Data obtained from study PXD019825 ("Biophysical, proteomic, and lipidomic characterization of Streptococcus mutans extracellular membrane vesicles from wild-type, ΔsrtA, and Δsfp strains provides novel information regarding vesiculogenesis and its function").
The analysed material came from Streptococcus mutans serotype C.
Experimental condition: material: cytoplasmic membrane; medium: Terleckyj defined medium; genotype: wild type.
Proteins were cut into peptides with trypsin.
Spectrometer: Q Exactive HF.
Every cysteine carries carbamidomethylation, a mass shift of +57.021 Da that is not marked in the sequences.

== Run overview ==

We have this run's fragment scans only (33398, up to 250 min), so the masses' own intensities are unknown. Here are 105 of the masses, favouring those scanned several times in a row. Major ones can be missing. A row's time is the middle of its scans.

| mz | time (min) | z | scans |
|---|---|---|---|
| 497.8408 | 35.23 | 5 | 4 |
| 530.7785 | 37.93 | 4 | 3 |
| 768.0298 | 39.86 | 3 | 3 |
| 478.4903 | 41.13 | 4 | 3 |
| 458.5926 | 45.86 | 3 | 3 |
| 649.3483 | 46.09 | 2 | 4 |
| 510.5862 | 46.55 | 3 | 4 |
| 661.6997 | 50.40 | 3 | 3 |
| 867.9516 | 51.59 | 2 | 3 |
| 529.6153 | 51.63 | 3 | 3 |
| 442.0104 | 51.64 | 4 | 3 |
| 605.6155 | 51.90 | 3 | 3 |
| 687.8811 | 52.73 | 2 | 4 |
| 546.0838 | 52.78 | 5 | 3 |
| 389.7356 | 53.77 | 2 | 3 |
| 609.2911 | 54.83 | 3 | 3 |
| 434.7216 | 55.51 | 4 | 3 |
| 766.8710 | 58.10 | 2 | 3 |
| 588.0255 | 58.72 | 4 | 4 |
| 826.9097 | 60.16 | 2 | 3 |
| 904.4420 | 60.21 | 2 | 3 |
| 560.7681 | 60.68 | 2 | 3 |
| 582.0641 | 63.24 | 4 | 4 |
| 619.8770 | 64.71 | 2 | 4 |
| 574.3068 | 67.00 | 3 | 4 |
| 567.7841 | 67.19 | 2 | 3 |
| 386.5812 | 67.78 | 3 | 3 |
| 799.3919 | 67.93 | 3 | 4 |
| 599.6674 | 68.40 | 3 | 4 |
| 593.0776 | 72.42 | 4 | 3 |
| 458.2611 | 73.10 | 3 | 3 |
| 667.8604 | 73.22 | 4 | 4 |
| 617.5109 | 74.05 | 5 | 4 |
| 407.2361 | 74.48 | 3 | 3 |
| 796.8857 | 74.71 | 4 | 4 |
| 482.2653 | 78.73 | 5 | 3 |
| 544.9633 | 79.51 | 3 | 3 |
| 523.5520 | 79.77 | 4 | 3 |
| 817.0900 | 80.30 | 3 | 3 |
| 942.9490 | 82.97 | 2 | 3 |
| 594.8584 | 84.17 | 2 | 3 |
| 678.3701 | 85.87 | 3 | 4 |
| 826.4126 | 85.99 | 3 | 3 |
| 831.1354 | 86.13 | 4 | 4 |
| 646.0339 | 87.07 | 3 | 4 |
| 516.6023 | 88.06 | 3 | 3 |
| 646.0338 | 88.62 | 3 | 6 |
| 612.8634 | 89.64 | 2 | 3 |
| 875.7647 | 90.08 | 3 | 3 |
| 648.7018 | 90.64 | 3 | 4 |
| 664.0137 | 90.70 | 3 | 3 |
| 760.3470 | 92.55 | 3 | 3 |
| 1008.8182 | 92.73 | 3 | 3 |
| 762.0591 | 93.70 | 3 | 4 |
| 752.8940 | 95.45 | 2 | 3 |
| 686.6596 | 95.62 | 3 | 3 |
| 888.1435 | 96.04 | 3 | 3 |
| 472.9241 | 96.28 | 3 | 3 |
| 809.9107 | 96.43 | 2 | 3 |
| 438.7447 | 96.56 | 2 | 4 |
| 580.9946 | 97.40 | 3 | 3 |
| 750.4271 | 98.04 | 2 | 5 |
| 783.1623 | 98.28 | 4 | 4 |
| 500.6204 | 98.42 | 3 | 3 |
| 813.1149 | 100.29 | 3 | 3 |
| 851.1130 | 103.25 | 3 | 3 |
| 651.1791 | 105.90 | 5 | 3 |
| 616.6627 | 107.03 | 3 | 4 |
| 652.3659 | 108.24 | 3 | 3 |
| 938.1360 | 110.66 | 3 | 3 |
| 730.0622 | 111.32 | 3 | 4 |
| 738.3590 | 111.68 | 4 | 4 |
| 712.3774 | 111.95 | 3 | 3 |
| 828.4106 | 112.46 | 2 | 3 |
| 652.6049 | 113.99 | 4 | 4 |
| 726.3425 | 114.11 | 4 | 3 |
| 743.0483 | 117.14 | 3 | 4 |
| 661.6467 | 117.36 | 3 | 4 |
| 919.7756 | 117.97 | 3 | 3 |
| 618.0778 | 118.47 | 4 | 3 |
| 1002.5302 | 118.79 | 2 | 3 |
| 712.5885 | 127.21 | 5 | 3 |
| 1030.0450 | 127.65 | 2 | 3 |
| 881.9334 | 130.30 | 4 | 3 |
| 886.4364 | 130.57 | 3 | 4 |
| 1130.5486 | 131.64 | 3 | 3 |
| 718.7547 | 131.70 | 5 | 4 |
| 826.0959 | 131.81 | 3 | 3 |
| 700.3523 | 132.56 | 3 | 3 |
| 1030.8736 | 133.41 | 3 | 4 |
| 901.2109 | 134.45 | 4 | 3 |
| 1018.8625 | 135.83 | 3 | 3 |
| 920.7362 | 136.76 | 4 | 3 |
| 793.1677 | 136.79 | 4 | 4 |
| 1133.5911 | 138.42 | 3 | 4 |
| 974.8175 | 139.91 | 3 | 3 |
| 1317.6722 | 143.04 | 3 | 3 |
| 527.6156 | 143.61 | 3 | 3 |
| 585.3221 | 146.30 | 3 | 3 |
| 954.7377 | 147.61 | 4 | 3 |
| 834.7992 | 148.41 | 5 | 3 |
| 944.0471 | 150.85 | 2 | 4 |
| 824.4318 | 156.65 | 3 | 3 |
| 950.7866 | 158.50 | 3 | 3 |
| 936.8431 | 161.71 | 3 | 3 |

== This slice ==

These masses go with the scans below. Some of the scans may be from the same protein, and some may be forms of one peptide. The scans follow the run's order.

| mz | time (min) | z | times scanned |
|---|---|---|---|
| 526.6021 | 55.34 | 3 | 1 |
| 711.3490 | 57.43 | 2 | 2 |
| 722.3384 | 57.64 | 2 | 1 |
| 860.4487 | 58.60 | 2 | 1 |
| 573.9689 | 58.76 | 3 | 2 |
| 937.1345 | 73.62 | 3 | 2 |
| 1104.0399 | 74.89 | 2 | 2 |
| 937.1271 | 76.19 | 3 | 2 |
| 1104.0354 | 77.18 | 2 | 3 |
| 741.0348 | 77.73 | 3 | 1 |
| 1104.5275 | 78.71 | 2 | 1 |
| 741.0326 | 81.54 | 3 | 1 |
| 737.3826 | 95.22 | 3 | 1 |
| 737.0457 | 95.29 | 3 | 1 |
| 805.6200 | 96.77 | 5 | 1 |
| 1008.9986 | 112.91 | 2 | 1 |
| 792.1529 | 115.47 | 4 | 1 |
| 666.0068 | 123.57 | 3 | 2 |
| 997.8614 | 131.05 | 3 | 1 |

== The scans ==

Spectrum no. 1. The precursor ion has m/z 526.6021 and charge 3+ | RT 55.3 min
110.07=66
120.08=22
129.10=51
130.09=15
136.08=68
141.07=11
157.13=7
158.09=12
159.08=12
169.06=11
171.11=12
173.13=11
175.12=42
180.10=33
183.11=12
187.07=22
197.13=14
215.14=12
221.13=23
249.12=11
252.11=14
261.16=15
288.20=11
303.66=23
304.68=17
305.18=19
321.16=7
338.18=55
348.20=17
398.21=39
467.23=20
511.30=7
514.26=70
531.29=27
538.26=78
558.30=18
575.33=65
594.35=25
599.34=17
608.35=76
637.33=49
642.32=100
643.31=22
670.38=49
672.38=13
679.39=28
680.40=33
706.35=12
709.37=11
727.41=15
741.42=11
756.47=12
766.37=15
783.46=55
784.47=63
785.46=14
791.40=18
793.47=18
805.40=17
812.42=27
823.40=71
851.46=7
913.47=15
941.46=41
Marked peaks:
* 136.08 = imm Y
* 158.09 = y1-NH3
* 175.12 = y1
* 249.12 = b4-NH3++
* 321.16 = y2-NH3
* 338.18 = y2
* 467.23 = y3
* 514.26 = b4
* 538.26 = y4
* 637.33 = y5
* 642.32 = b5
* 766.37 = y6
* 805.40 = y7-H2O
* 812.42 = b7
* 823.40 = y7
* 913.47 = a8
* 941.46 = b8
Putative IDs:
#1 RIEDQLGEVAEYR (99%)

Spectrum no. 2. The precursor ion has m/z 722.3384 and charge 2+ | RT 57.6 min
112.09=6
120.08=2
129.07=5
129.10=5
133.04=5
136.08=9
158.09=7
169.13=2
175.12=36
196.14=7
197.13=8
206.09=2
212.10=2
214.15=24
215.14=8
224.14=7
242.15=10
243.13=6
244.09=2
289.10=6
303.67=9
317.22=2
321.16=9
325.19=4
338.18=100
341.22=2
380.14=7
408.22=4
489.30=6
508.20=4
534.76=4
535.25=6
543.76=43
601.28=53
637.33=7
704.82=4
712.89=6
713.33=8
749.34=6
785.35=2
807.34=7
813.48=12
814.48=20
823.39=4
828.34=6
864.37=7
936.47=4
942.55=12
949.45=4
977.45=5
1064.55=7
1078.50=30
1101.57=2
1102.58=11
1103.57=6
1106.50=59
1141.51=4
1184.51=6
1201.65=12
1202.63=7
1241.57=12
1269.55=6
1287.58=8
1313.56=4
Relative to scan 1, the neutral mass is about 134.12 Da lighter. The peaks in common include scan 1's y1, y2, y5 and y7. Shifted by that mass: scan 1's b4 to 380.14 (b3 here), b5 to 508.20 (b4 here).
Marked peaks:
* 112.09 = imm R-NH3
* 136.08 = imm Y
* 158.09 = y1-NH3
* 175.12 = y1
* 214.15 = internal QL-CO
* 215.14 = a2
* 242.15 = internal QL
* 243.13 = b2
* 321.16 = y2-NH3
* 338.18 = y2
* 380.14 = b3
* 508.20 = b4
* 601.28 = y10++
* 637.33 = y5
* 713.33 = precursor-H2O++
* 749.34 = y6-NH3
* 823.39 = y7
* 936.47 = y8
* 949.45 = a9
* 977.45 = b9
* 1064.55 = y9
* 1078.50 = a10
* 1106.50 = b10
* 1184.51 = y10-NH3
* 1313.56 = y11-NH3
Putative IDs:
#1 IEDQLGEVAEYR with a sodium ion in place of a proton (+21.982 Da) (unlocalised) (90%)

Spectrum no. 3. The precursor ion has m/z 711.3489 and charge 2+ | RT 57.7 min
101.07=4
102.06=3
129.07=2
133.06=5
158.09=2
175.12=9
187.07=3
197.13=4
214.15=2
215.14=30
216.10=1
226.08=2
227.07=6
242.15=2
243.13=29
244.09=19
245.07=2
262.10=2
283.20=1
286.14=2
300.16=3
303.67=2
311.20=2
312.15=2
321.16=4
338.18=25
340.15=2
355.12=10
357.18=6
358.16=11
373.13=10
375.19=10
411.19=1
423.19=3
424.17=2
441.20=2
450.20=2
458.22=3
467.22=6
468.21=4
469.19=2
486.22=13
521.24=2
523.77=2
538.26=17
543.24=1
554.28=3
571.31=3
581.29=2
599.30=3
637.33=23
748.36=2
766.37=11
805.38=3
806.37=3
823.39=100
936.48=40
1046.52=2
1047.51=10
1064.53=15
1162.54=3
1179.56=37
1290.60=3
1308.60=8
Relative to scan 2, the neutral mass is about 21.98 Da lighter. Recurring here: that scan's b2, y1, y2, y5, y7, y8 and y9. Moved by the same mass: scan 2's b3 to 358.16, b4 to 486.22.
Marked peaks:
* 101.07 = imm Q
* 102.06 = imm E
* 158.09 = y1-NH3
* 175.12 = y1
* 187.07 = internal GE
* 214.15 = internal QL-CO
* 215.14 = a2
* 216.10 = internal DQ-CO
* 242.15 = internal QL
* 243.13 = b2
* 244.09 = internal DQ
* 286.14 = internal GEV
* 300.16 = internal LGE
* 321.16 = y2-NH3
* 338.18 = y2
* 340.15 = b3-H2O
* 355.12 = internal EDQ-H2O
* 357.18 = internal DQL
* 358.16 = b3
* 373.13 = internal EDQ
* 450.20 = y3-NH3
* 458.22 = a4
* 467.22 = y3
* 468.21 = b4-H2O
* 469.19 = b4-NH3
* 486.22 = b4
* 521.24 = y4-NH3
* 523.77 = y9-H2O++
* 538.26 = y4
* 571.31 = a5
* 581.29 = b5-H2O
* 599.30 = b5
* 637.33 = y5
* 748.36 = y6-H2O
* 766.37 = y6
* 805.38 = y7-H2O
* 806.37 = y7-NH3
* 823.39 = y7
* 936.48 = y8
* 1046.52 = y9-H2O
* 1047.51 = y9-NH3
* 1064.53 = y9
* 1162.54 = y10-NH3
* 1179.56 = y10
* 1290.60 = y11-H2O
* 1308.60 = y11
Putative IDs:
#1 IEDQLGEVAEYR (99%)

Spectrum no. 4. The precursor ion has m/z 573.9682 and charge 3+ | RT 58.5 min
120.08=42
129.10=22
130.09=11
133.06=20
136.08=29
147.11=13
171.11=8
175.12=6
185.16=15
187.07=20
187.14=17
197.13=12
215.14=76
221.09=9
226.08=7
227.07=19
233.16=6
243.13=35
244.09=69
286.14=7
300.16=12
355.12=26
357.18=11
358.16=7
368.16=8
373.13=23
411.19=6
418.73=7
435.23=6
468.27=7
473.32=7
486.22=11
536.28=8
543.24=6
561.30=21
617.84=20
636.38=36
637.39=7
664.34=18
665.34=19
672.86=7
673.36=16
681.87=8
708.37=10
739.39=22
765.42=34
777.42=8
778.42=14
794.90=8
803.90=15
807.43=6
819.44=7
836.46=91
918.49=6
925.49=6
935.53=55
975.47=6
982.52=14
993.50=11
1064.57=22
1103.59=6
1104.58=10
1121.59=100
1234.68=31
Compared with scan 3, this peptide measures about 298.20 Da heavier. Shared peaks include that scan's b2, b3 and b4. Moved by the same mass: scan 3's y1 to 473.32 (y4 here), y2 to 636.38 (y5 here), y3 to 765.42 (y6 here), y4 to 836.46 (y7 here), y5 to 935.53 (y8 here).
Marked peaks:
* 129.10 = y1-H2O
* 130.09 = y1-NH3
* 136.08 = imm Y
* 147.11 = y1
* 171.11 = internal LG
* 187.07 = internal GE
* 215.14 = a2
* 243.13 = b2
* 244.09 = internal DQ
* 286.14 = internal GEV
* 300.16 = internal LGE
* 355.12 = internal EDQ-H2O
* 357.18 = internal DQL
* 358.16 = b3
* 373.13 = internal EDQ
* 418.73 = y7++
* 468.27 = y8++
* 473.32 = y4
* 486.22 = b4
* 561.30 = y10++
* 617.84 = y11++
* 636.38 = y5
* 672.86 = y12-H2O++
* 673.36 = y12-NH3++
* 681.87 = y12++
* 739.39 = y13++
* 765.42 = y6
* 794.90 = y14-H2O++
* 803.90 = y14++
* 819.44 = y7-NH3
* 836.46 = y7
* 935.53 = y8
* 1064.57 = y9
* 1103.59 = y10-H2O
* 1121.59 = y10
* 1234.68 = y11
Putative IDs:
#1 IEDQLGEVAEYRGLK (99%)
Probably co-isolated: YGFIQTPYR [z=2] - y1 175.12, b2 221.09, b3 368.16, y3 435.23, y4 536.28, y5 664.34, y6 777.42

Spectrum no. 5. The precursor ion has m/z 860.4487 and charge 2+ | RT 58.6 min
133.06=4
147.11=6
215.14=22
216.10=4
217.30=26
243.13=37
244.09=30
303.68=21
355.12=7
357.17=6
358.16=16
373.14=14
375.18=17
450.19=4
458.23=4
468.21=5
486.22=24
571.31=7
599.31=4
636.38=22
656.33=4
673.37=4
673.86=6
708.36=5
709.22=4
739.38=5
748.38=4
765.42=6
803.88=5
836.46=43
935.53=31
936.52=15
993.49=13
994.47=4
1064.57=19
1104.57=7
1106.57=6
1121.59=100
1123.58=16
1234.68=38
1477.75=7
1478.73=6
The same neutral mass as scan 4, at another charge and at about the same time. Recurring here: that scan's y5, y6, y7, y8, y9, y10, y11 and y13++.
Marked peaks:
* 147.11 = y1
* 215.14 = a2
* 216.10 = internal DQ-CO
* 243.13 = b2
* 244.09 = internal DQ
* 355.12 = internal EDQ-H2O
* 357.17 = internal DQL
* 358.16 = b3
* 373.14 = internal EDQ
* 458.23 = a4
* 468.21 = b4-H2O
* 486.22 = b4
* 636.38 = y5
* 656.33 = b6
* 739.38 = y13++
* 765.42 = y6
* 836.46 = y7
* 935.53 = y8
* 1064.57 = y9
* 1104.57 = y10-NH3
* 1121.59 = y10
* 1234.68 = y11
* 1477.75 = y13
Putative IDs:
#1 IEDQLGEVAEYRGLK (99%)

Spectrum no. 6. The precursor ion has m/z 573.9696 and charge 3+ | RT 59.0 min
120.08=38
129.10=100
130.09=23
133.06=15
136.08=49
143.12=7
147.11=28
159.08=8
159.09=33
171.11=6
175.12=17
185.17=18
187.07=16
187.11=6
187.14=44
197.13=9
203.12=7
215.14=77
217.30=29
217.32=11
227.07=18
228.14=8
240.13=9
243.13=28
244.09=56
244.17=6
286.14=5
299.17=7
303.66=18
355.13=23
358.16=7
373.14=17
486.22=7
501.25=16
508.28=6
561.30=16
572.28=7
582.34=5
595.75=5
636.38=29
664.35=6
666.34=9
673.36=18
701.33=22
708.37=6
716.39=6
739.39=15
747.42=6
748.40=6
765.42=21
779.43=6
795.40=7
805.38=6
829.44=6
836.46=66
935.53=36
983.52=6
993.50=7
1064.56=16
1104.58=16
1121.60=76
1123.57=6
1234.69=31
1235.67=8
The same neutral mass as scan 5, in a different charge state and at about the same time. The peaks in common include that scan's y5, y6, y7, y8, y9, y10, y11 and y13++.
Marked peaks:
* 129.10 = y1-H2O
* 130.09 = y1-NH3
* 136.08 = imm Y
* 143.12 = internal LG-CO
* 147.11 = y1
* 159.08 = internal GE-CO
* 171.11 = internal LG
* 187.07 = internal GE
* 215.14 = a2
* 243.13 = b2
* 244.09 = internal DQ
* 286.14 = internal GEV
* 299.17 = internal QLG
* 355.13 = internal EDQ-H2O
* 358.16 = b3
* 373.14 = internal EDQ
* 486.22 = b4
* 561.30 = y10++
* 636.38 = y5
* 673.36 = y12-NH3++
* 739.39 = y13++
* 747.42 = y6-H2O
* 748.40 = y6-NH3
* 765.42 = y6
* 795.40 = y14-NH3++
* 836.46 = y7
* 935.53 = y8
* 1064.56 = y9
* 1104.58 = y10-NH3
* 1121.60 = y10
* 1234.69 = y11
Putative IDs:
#1 IEDQLGEVAEYRGLK (99%)

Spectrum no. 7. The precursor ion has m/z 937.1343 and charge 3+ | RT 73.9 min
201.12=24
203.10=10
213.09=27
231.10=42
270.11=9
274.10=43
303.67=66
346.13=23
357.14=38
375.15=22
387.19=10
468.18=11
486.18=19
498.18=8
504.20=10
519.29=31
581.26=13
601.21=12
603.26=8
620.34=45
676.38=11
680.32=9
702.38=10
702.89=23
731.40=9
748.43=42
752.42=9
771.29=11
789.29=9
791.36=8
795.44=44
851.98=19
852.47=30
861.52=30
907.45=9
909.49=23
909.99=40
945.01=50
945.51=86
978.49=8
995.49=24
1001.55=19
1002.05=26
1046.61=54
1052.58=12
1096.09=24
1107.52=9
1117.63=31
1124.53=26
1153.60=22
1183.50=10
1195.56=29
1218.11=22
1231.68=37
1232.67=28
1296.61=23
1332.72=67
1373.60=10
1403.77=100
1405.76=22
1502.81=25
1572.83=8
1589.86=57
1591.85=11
Marked peaks:
* 201.12 = internal IS
* 203.10 = internal ET-CO
* 213.09 = internal ET-H2O
* 231.10 = internal ET
* 274.10 = b3
* 346.13 = internal TED
* 357.14 = b4-H2O
* 375.15 = b4
* 387.19 = internal ADIS
* 486.18 = b5-H2O
* 504.20 = b5
* 519.29 = y5
* 601.21 = b6-H2O
* 620.34 = y6
* 702.38 = y14++
* 731.40 = y7-NH3
* 748.43 = y7
* 789.29 = b8-H2O
* 795.44 = y16++
* 851.98 = y17++
* 861.52 = y8
* 909.49 = y18++
* 909.99 = y18++ iso1
* 945.01 = y19++
* 945.51 = y19++ iso1
* 1001.55 = y20++
* 1002.05 = y20++ iso1
* 1046.61 = y10
* 1117.63 = y11
* 1231.68 = y12
* 1332.72 = y13
* 1403.77 = y14
* 1502.81 = y15
* 1572.83 = y16-NH3
* 1589.86 = y16
Putative IDs:
#1 SGETEDSTIADISVATNAGQIKTGSLSR at M+1 (99%)

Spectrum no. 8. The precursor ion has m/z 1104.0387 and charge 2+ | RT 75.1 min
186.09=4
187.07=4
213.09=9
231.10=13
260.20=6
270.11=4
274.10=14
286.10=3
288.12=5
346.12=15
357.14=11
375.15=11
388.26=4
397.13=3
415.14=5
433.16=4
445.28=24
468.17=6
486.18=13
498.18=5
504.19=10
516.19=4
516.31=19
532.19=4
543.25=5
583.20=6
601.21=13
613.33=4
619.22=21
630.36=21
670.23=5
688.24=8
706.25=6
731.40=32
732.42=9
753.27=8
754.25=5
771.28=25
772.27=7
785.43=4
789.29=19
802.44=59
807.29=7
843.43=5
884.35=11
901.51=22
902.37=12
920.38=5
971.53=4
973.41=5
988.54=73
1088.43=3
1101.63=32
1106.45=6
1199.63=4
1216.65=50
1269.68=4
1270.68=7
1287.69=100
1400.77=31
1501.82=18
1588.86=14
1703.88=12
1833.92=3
Marked peaks:
* 186.09 = internal NA
* 187.07 = internal GE
* 213.09 = internal ET-H2O
* 231.10 = internal ET
* 260.20 = y2
* 270.11 = internal GET-H2O
* 274.10 = b3
* 288.12 = internal GET
* 346.12 = internal TED
* 357.14 = b4-H2O
* 375.15 = b4
* 388.26 = y3
* 433.16 = internal TEDS
* 445.28 = y4
* 486.18 = b5-H2O
* 504.19 = b5
* 516.31 = y5
* 601.21 = b6-H2O
* 613.33 = y6-NH3
* 619.22 = b6
* 630.36 = y6
* 688.24 = b7-H2O
* 706.25 = b7
* 731.40 = y7
* 789.29 = b8-H2O
* 802.44 = y8
* 843.43 = y17-H2O++
* 901.51 = y9
* 902.37 = b9-H2O
* 920.38 = b9
* 973.41 = b10-H2O
* 988.54 = y10
* 1088.43 = b11-H2O
* 1101.63 = y11
* 1106.45 = b11
* 1199.63 = y12-NH3
* 1216.65 = y12
* 1269.68 = y13-H2O
* 1287.69 = y13
* 1400.77 = y14
* 1501.82 = y15
* 1588.86 = y16
* 1703.88 = y17
Putative IDs:
#1 SGETEDSTIADISVATNAGQIK (99%)

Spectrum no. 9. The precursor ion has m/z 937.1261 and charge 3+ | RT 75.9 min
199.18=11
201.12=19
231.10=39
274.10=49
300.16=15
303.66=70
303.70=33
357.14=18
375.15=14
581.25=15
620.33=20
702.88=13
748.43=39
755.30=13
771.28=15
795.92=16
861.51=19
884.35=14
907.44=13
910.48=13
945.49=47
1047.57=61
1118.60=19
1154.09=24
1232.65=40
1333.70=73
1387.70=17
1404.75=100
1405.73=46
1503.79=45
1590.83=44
Compared with scan 8, the neutral mass is about 602.29 Da heavier. The peaks in common include that scan's b3 and b4. Shifted by that mass: scan 8's y4 to 1047.57 (y10 here), y5 to 1118.60 (y11 here), y6 to 1232.65 (y12 here), y7 to 1333.70 (y13 here), y8 to 1404.75 (y14 here).
Marked peaks:
* 201.12 = internal IS
* 231.10 = internal ET
* 274.10 = b3
* 300.16 = internal IAD
* 357.14 = b4-H2O
* 375.15 = b4
* 620.33 = y6
* 702.88 = y14++
* 748.43 = y7
* 795.92 = y16++
* 861.51 = y8
* 945.49 = y19++
* 1047.57 = y10
* 1118.60 = y11
* 1232.65 = y12
* 1333.70 = y13
* 1387.70 = y14-NH3
* 1404.75 = y14
* 1503.79 = y15
* 1590.83 = y16
Putative IDs:
#1 SGETEDSTIADISVATNAGQ[Deamidated]IKTGSLSR (85%)

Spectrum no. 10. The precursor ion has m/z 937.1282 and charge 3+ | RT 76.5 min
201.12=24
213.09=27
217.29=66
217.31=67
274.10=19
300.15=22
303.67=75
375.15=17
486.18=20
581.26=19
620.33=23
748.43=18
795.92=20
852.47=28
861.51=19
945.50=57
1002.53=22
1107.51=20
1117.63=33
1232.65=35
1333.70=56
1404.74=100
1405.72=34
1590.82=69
Same precursor as scan 9. A modification may sit on another residue here, which would move the fragments between the two sites. Shared peaks include that scan's y7, y8, y12, y13, y14, y16, y16++ and y19++.
Marked peaks:
* 201.12 = internal IS
* 274.10 = b3
* 300.15 = internal IAD
* 375.15 = b4
* 486.18 = b5-H2O
* 620.33 = y6
* 748.43 = y7
* 795.92 = y16++
* 852.47 = y17++
* 861.51 = y8
* 945.50 = y19++
* 1117.63 = y11
* 1232.65 = y12
* 1333.70 = y13
* 1404.74 = y14
* 1590.82 = y16
Putative IDs:
#1 SGETEDSTIADISVATN[Deamidated]AGQIKTGSLSR (85%)

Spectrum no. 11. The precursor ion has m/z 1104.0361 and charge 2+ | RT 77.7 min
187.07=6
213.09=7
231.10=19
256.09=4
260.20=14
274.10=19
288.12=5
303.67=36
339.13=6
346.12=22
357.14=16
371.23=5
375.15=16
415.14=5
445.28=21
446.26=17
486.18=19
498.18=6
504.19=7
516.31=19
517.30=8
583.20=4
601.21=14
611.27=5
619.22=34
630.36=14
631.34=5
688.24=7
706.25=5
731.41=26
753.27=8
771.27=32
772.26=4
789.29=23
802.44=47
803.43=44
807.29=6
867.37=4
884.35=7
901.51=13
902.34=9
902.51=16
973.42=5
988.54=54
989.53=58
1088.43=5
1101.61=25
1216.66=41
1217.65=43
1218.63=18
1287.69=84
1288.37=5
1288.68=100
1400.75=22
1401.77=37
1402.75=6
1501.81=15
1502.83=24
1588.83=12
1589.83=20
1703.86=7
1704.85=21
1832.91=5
The same precursor as scan 8, but 3 min later. Shared peaks include scan 8's y10, y11, y12, y13, y14, y15, y16 and y17.
Marked peaks:
* 187.07 = internal GE
* 213.09 = internal ET-H2O
* 231.10 = internal ET
* 256.09 = b3-H2O
* 260.20 = y2
* 274.10 = b3
* 288.12 = internal GET
* 346.12 = internal TED
* 357.14 = b4-H2O
* 371.23 = y3-NH3
* 375.15 = b4
* 445.28 = y4
* 486.18 = b5-H2O
* 504.19 = b5
* 516.31 = y5
* 601.21 = b6-H2O
* 619.22 = b6
* 630.36 = y6
* 688.24 = b7-H2O
* 706.25 = b7
* 731.41 = y7
* 789.29 = b8-H2O
* 802.44 = y8
* 807.29 = b8
* 901.51 = y9
* 973.42 = b10-H2O
* 988.54 = y10
* 1088.43 = b11-H2O
* 1101.61 = y11
* 1216.66 = y12
* 1287.69 = y13
* 1400.75 = y14
* 1501.81 = y15
* 1502.83 = y15 iso1
* 1588.83 = y16
* 1589.83 = y16 iso1
* 1703.86 = y17
* 1832.91 = y18
Putative IDs:
#1 SGETEDSTIADISVATNAGQIK (99%)

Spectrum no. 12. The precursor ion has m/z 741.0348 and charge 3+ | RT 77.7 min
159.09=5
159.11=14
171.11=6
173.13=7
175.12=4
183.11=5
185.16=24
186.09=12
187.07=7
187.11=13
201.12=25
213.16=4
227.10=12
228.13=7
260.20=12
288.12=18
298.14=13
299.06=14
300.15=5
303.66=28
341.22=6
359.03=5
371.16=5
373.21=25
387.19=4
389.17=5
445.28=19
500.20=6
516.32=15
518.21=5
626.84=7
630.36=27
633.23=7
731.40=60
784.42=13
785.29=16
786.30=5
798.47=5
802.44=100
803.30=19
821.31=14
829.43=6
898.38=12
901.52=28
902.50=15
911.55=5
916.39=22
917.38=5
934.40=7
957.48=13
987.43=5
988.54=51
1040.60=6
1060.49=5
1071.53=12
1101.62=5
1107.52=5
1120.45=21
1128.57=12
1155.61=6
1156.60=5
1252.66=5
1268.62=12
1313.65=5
Against scan 8, this peptide measures about 14.02 Da heavier. The peaks in common include scan 8's y4, y5, y6, y7, y8, y9, y10 and y11. Shifted by that mass: that scan's b3 to 288.12, b4 to 389.17, b5 to 518.21, b6 to 633.23, b9 to 934.40.
Marked peaks:
* 159.11 = internal SV-CO
* 171.11 = internal VA
* 173.13 = internal IS-CO
* 183.11 = internal IS-H2O
* 186.09 = internal NA
* 187.07 = internal AD
* 187.11 = internal SV
* 201.12 = internal IS
* 260.20 = y2
* 288.12 = b3
* 300.15 = internal IAD
* 371.16 = b4-H2O
* 373.21 = internal STIA
* 387.19 = internal ADIS
* 389.17 = b4
* 445.28 = y4
* 500.20 = b5-H2O
* 516.32 = y5
* 518.21 = b5
* 630.36 = y6
* 633.23 = b6
* 731.40 = y7
* 784.42 = y8-H2O
* 802.44 = y8
* 803.30 = b8-H2O
* 821.31 = b8
* 901.52 = y9
* 916.39 = b9-H2O
* 934.40 = b9
* 987.43 = b10-H2O
* 988.54 = y10
* 1101.62 = y11
* 1120.45 = b11
Putative IDs:
#1 SGE[Methyl]TEDSTIADISVATNAGQIK (85%)

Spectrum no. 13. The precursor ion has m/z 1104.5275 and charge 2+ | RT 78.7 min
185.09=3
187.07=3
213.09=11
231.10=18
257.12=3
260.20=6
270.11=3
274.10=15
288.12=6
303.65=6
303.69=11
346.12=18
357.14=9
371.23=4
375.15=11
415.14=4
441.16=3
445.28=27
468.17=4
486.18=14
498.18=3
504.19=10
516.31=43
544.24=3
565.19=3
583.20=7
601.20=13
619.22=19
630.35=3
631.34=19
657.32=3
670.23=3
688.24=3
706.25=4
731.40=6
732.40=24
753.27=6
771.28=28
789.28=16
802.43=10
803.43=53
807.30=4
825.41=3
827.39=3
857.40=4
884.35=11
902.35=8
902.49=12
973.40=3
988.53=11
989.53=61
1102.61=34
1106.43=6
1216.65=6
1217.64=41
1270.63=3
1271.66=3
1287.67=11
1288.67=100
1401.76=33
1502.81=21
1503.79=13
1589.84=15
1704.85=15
Compared with scan 8, the neutral mass is about 0.98 Da heavier. The peaks in common include that scan's b4, b5, b6, b7, b11, y2, y4 and y5. Shifted by that mass: that scan's y6 to 631.34, y7 to 732.40, y8 to 803.43, y9 to 902.49, y10 to 989.53.
Marked peaks:
* 187.07 = internal GE
* 213.09 = internal ET-H2O
* 231.10 = internal ET
* 257.12 = internal AGQ
* 260.20 = y2
* 270.11 = internal GET-H2O
* 274.10 = b3
* 288.12 = internal GET
* 346.12 = internal TED
* 357.14 = b4-H2O
* 371.23 = y3-NH3
* 375.15 = b4
* 445.28 = y4
* 486.18 = b5-H2O
* 504.19 = b5
* 516.31 = y5
* 601.20 = b6-H2O
* 619.22 = b6
* 631.34 = y6
* 688.24 = b7-H2O
* 706.25 = b7
* 732.40 = y7
* 789.28 = b8-H2O
* 803.43 = y8
* 807.30 = b8
* 902.49 = y9
* 973.40 = b10-H2O
* 989.53 = y10
* 1102.61 = y11
* 1106.43 = b11
* 1217.64 = y12
* 1271.66 = y13-NH3
* 1288.67 = y13
* 1401.76 = y14
* 1502.81 = y15
* 1589.84 = y16
* 1704.85 = y17
Putative IDs:
#1 SGETEDSTIADISVATN[Deamidated]AGQIK (99%)

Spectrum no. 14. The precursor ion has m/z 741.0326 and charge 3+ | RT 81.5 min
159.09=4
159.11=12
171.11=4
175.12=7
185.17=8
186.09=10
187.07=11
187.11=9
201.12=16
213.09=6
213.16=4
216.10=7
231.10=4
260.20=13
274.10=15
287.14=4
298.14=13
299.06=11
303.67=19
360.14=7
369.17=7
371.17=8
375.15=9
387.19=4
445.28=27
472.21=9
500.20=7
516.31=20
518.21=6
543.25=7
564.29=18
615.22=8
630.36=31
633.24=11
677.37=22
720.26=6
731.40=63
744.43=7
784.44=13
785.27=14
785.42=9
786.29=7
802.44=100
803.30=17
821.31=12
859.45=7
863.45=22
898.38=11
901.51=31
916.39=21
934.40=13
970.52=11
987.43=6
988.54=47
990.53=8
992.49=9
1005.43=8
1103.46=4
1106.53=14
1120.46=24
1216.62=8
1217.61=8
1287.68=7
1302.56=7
Marked peaks: none
Putative IDs: no reliable match

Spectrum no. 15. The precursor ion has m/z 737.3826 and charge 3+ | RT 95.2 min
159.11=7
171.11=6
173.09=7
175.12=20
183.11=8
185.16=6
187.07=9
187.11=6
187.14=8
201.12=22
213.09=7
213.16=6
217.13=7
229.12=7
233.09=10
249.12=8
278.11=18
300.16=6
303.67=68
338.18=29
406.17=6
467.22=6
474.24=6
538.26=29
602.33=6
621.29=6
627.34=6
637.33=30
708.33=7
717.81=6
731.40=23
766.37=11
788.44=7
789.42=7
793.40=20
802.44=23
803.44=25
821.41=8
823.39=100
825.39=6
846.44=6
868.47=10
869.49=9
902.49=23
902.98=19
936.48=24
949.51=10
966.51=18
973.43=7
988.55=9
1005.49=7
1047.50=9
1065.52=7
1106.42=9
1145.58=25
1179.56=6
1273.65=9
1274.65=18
Marked peaks:
* 171.11 = internal LG
* 175.12 = y1
* 187.07 = internal GE
* 201.12 = internal EV-CO
* 229.12 = internal EV
* 278.11 = b2
* 300.16 = internal LGE
* 338.18 = y2
* 406.17 = b3
* 467.22 = y3
* 538.26 = y4
* 637.33 = y5
* 766.37 = y6
* 788.44 = b6
* 823.39 = y7
* 902.49 = y15++
* 936.48 = y8
* 966.51 = y16++
* 1047.50 = y9-NH3
* 1145.58 = b9
* 1179.56 = y10
* 1273.65 = b10
* 1274.65 = b10 iso1
Putative IDs:
#1 YNQLLRIEDQLGEVAEYR at M+1 (99%)

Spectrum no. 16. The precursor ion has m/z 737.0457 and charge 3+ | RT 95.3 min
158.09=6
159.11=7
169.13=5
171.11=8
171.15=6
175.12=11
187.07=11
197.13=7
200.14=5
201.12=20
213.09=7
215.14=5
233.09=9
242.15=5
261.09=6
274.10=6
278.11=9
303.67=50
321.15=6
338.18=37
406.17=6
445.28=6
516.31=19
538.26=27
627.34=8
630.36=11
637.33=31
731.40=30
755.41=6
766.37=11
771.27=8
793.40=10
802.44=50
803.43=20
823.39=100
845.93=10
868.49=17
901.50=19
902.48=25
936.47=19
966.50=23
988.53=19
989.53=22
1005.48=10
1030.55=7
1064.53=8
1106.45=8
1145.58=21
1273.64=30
Relative to scan 1, the neutral mass is about 631.33 Da heavier. The peaks in common include scan 1's y1, y2, y4, y5, y6 and y7. Moved by the same mass: that scan's b4 to 1145.58 (b9 here), b5 to 1273.64 (b10 here).
Marked peaks:
* 158.09 = y1-NH3
* 171.11 = internal LG
* 175.12 = y1
* 187.07 = internal GE
* 242.15 = internal QL
* 261.09 = b2-NH3
* 278.11 = b2
* 321.15 = y2-NH3
* 338.18 = y2
* 406.17 = b3
* 538.26 = y4
* 637.33 = y5
* 766.37 = y6
* 823.39 = y7
* 845.93 = y14++
* 902.48 = y15++
* 936.47 = y8
* 966.50 = y16++
* 1064.53 = y9
* 1145.58 = b9
* 1273.64 = b10
Putative IDs:
#1 YNQLLRIEDQLGEVAEYR (99%)

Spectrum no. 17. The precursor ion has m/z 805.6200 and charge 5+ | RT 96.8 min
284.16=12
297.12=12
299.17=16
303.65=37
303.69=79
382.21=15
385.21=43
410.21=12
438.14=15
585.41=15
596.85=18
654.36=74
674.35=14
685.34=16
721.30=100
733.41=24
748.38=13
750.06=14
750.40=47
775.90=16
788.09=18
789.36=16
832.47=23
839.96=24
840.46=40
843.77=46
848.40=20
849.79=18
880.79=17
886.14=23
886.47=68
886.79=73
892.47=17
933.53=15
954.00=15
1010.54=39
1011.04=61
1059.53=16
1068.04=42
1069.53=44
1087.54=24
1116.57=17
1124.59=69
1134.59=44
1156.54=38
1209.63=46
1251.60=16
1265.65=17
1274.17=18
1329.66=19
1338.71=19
Marked peaks: none
Putative IDs: no reliable match

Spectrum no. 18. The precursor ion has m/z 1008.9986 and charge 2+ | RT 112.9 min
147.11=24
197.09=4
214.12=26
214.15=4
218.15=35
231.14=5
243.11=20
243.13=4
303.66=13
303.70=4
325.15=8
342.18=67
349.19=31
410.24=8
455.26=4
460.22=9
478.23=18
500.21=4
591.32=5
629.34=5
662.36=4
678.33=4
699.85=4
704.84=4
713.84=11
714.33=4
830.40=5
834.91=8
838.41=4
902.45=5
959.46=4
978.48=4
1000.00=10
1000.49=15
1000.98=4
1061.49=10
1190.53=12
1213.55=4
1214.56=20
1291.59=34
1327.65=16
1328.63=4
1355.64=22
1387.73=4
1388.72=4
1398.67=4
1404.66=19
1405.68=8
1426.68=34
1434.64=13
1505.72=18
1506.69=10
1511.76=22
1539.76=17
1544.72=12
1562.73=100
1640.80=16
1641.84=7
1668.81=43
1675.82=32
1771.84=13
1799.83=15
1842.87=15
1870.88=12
Marked peaks:
* 147.11 = y1
* 197.09 = b2-NH3
* 214.12 = b2
* 218.15 = y2
* 243.11 = internal NQ
* 243.13 = internal IE
* 325.15 = b3-NH3
* 342.18 = b3
* 349.19 = y3
* 455.26 = b4
* 460.22 = y4-H2O
* 478.23 = y4
* 591.32 = y5
* 662.36 = y6
* 838.41 = y15++
* 902.45 = y16++
* 959.46 = y17++
* 1000.00 = precursor-H2O++
* 1000.49 = precursor-NH3++
* 1061.49 = y9
* 1190.53 = y10
* 1291.59 = y11
* 1327.65 = a12
* 1355.64 = b12
* 1404.66 = y12
* 1426.68 = b13
* 1505.72 = y13
* 1511.76 = a14
* 1539.76 = b14
* 1544.72 = y14-H2O
* 1562.73 = y14
* 1668.81 = b15
* 1675.82 = y15
* 1799.83 = b16
* 1870.88 = b17
Putative IDs:
#1 VNQIGTLTETFEAIEMAK with a sodium ion in place of a proton (+21.982 Da) (unlocalised) (90%)

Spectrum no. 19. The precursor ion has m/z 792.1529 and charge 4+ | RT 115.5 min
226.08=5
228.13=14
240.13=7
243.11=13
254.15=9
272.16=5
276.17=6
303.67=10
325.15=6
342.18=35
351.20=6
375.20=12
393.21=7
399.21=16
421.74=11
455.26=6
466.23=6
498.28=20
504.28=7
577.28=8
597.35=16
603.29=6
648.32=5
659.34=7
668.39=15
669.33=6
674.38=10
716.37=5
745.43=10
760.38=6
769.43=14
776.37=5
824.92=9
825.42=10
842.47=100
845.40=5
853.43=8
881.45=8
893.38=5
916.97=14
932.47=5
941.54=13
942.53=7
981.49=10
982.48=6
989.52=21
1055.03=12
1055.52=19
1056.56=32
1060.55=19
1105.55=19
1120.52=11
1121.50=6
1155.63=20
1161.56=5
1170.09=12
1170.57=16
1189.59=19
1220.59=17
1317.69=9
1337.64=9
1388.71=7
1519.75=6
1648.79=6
Marked peaks:
* 243.11 = internal NQ
* 254.15 = internal IGT-H2O
* 272.16 = internal IGT
* 325.15 = b3-NH3
* 342.18 = b3
* 399.21 = y3
* 455.26 = b4
* 498.28 = y4
* 597.35 = y5
* 659.34 = y12++
* 668.39 = y6
* 760.38 = y14++
* 769.43 = y7
* 824.92 = y15++
* 825.42 = y15++ iso1
* 881.45 = y16++
* 916.97 = y17++
* 981.49 = y18++
* 989.52 = y9
* 1055.03 = y19++
* 1055.52 = y19++ iso1
* 1060.55 = y10
* 1105.55 = y20++
* 1161.56 = y21-NH3++
* 1170.09 = y21++
* 1189.59 = y11
* 1220.59 = y22++
* 1317.69 = y12
* 1388.71 = y13
* 1519.75 = y14
* 1648.79 = y15
Putative IDs:
#1 VNQIGTLTETFEAIEMAKEAGYTAVVSHR (99%)
Probably co-isolated: ATGMQDEDFEKPIVGVISTWAENTPCNIHLHDFGK [z=5] - y3 351.20, y4 466.23, y5 603.29, y6 716.37, y7 853.43, y11 1337.64

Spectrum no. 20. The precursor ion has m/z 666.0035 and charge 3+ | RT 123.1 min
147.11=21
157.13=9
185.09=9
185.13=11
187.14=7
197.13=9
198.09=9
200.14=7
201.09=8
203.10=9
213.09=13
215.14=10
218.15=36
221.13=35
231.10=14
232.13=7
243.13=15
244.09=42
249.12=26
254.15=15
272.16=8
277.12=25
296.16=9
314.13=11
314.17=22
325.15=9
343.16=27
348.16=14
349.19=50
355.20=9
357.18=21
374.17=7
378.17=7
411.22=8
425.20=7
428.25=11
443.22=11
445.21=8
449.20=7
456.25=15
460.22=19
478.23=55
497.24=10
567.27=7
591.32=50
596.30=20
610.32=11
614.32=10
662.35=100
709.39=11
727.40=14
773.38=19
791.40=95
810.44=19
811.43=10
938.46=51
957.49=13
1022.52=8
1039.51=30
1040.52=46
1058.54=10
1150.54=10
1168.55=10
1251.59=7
Compared with scan 18, the neutral mass is about 20.99 Da lighter. The peaks in common include scan 18's y1, y2, y3, y4, y5 and y6.
Marked peaks:
* 147.11 = y1
* 157.13 = internal AI-CO
* 185.13 = internal AI
* 187.14 = internal TL-CO
* 197.13 = internal TL-H2O
* 200.14 = y2-H2O
* 201.09 = internal EA
* 203.10 = internal TE-CO
* 213.09 = internal TE-H2O
* 215.14 = internal TL
* 218.15 = y2
* 221.13 = internal TF-CO
* 231.10 = internal TE
* 243.13 = internal IE
* 244.09 = internal N[Deamidated]Q
* 249.12 = internal TF
* 254.15 = internal IGT-H2O
* 272.16 = internal IGT
* 277.12 = internal FE
* 296.16 = y5++
* 314.17 = internal EAI
* 325.15 = b3-H2O
* 343.16 = b3
* 348.16 = internal FEA
* 349.19 = y3
* 357.18 = internal N[Deamidated]QI
* 374.17 = internal IEM
* 378.17 = internal ETF
* 428.25 = a4
* 443.22 = internal EAIE
* 445.21 = internal AIEM
* 449.20 = internal TFEA
* 456.25 = b4
* 460.22 = y4-H2O
* 478.23 = y4
* 591.32 = y5
* 596.30 = b6-H2O
* 614.32 = b6
* 662.35 = y6
* 709.39 = b7-H2O
* 727.40 = b7
* 791.40 = y7
* 810.44 = b8-H2O
* 938.46 = y8
* 957.49 = b9
* 1039.51 = y9
* 1040.52 = b10-H2O
* 1058.54 = b10
* 1150.54 = y10-H2O
* 1168.55 = y10
* 1251.59 = y11-H2O
Putative IDs:
#1 VN[Deamidated]QIGTLTETFEAIEMAK (85%)
#2 VNQ[Deamidated]IGTLTETFEAIEMAK (10%)

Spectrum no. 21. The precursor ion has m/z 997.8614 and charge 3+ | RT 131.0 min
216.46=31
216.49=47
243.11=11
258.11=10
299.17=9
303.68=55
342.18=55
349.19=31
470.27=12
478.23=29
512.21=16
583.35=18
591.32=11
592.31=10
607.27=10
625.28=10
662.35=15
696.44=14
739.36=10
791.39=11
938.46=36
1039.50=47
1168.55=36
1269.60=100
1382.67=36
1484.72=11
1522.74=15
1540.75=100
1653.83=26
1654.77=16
Compared with scan 18, the neutral mass is about 974.58 Da heavier. The peaks in common include scan 18's y3, y4, y5 and y6.
Marked peaks:
* 243.11 = internal NQ
* 258.11 = b3
* 299.17 = internal QIG
* 342.18 = internal VNQ
* 349.19 = y3
* 470.27 = internal KVNQ
* 478.23 = y4
* 512.21 = b6-H2O
* 591.32 = y5
* 625.28 = b7-H2O
* 662.35 = y6
* 739.36 = b8-NH3
* 791.39 = y7
* 938.46 = y8
* 1039.50 = y9
* 1168.55 = y10
* 1269.60 = y11
* 1382.67 = y12
* 1522.74 = y14-H2O
* 1540.75 = y14
* 1653.83 = y15
Putative IDs:
#1 EGAANSILIKVNQIGTLTETFEAIEMAK (90%)

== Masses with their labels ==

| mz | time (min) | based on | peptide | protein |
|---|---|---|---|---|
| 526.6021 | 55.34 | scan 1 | RIEDQLGEVAEYR | eno |
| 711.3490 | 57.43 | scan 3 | IEDQLGEVAEYR | eno |
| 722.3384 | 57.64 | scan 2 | IEDQLGEVAEYR and a sodium ion in place of a proton (+21.982 Da), position not fixed by the fragments | eno |
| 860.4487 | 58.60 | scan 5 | IEDQLGEVAEYRGLK | eno |
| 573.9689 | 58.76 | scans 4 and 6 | IEDQLGEVAEYRGLK | eno |
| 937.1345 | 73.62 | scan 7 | SGETEDSTIADISVATNAGQIKTGSLSR at M+1 | eno |
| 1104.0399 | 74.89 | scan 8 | SGETEDSTIADISVATNAGQIK | eno |
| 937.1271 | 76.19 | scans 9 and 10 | SGETEDSTIADISVATN[Deamidated]AGQIKTGSLSR | eno |
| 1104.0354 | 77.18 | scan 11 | SGETEDSTIADISVATNAGQIK | eno |
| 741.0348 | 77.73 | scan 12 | SGE[Methyl]TEDSTIADISVATNAGQIK | eno |
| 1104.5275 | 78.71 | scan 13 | SGETEDSTIADISVATN[Deamidated]AGQIK | eno |
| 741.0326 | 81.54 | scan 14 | unknown | - |
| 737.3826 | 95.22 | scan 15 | YNQLLRIEDQLGEVAEYR at M+1 | eno |
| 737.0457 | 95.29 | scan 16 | YNQLLRIEDQLGEVAEYR | eno |
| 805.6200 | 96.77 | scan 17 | unknown | - |
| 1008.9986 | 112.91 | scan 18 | VNQIGTLTETFEAIEMAK plus a sodium ion in place of a proton (+21.982 Da), site not determined | eno |
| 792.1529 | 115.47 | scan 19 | VNQIGTLTETFEAIEMAKEAGYTAVVSHR | eno |
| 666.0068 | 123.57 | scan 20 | VN[Deamidated]QIGTLTETFEAIEMAK (site uncertain) | eno |
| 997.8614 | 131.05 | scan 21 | EGAANSILIKVNQIGTLTETFEAIEMAK | eno |

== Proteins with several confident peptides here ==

- Scans 1, 2, 3, 4, 5, 6, 7, 8, 9, 10, 11, 12, 13, 15, 16, 18, 19, 20 and 21: 9 peptides of Enolase (eno, Q8DTS9). These scans cover residues 332-398 and 405-425 of its 432 residues.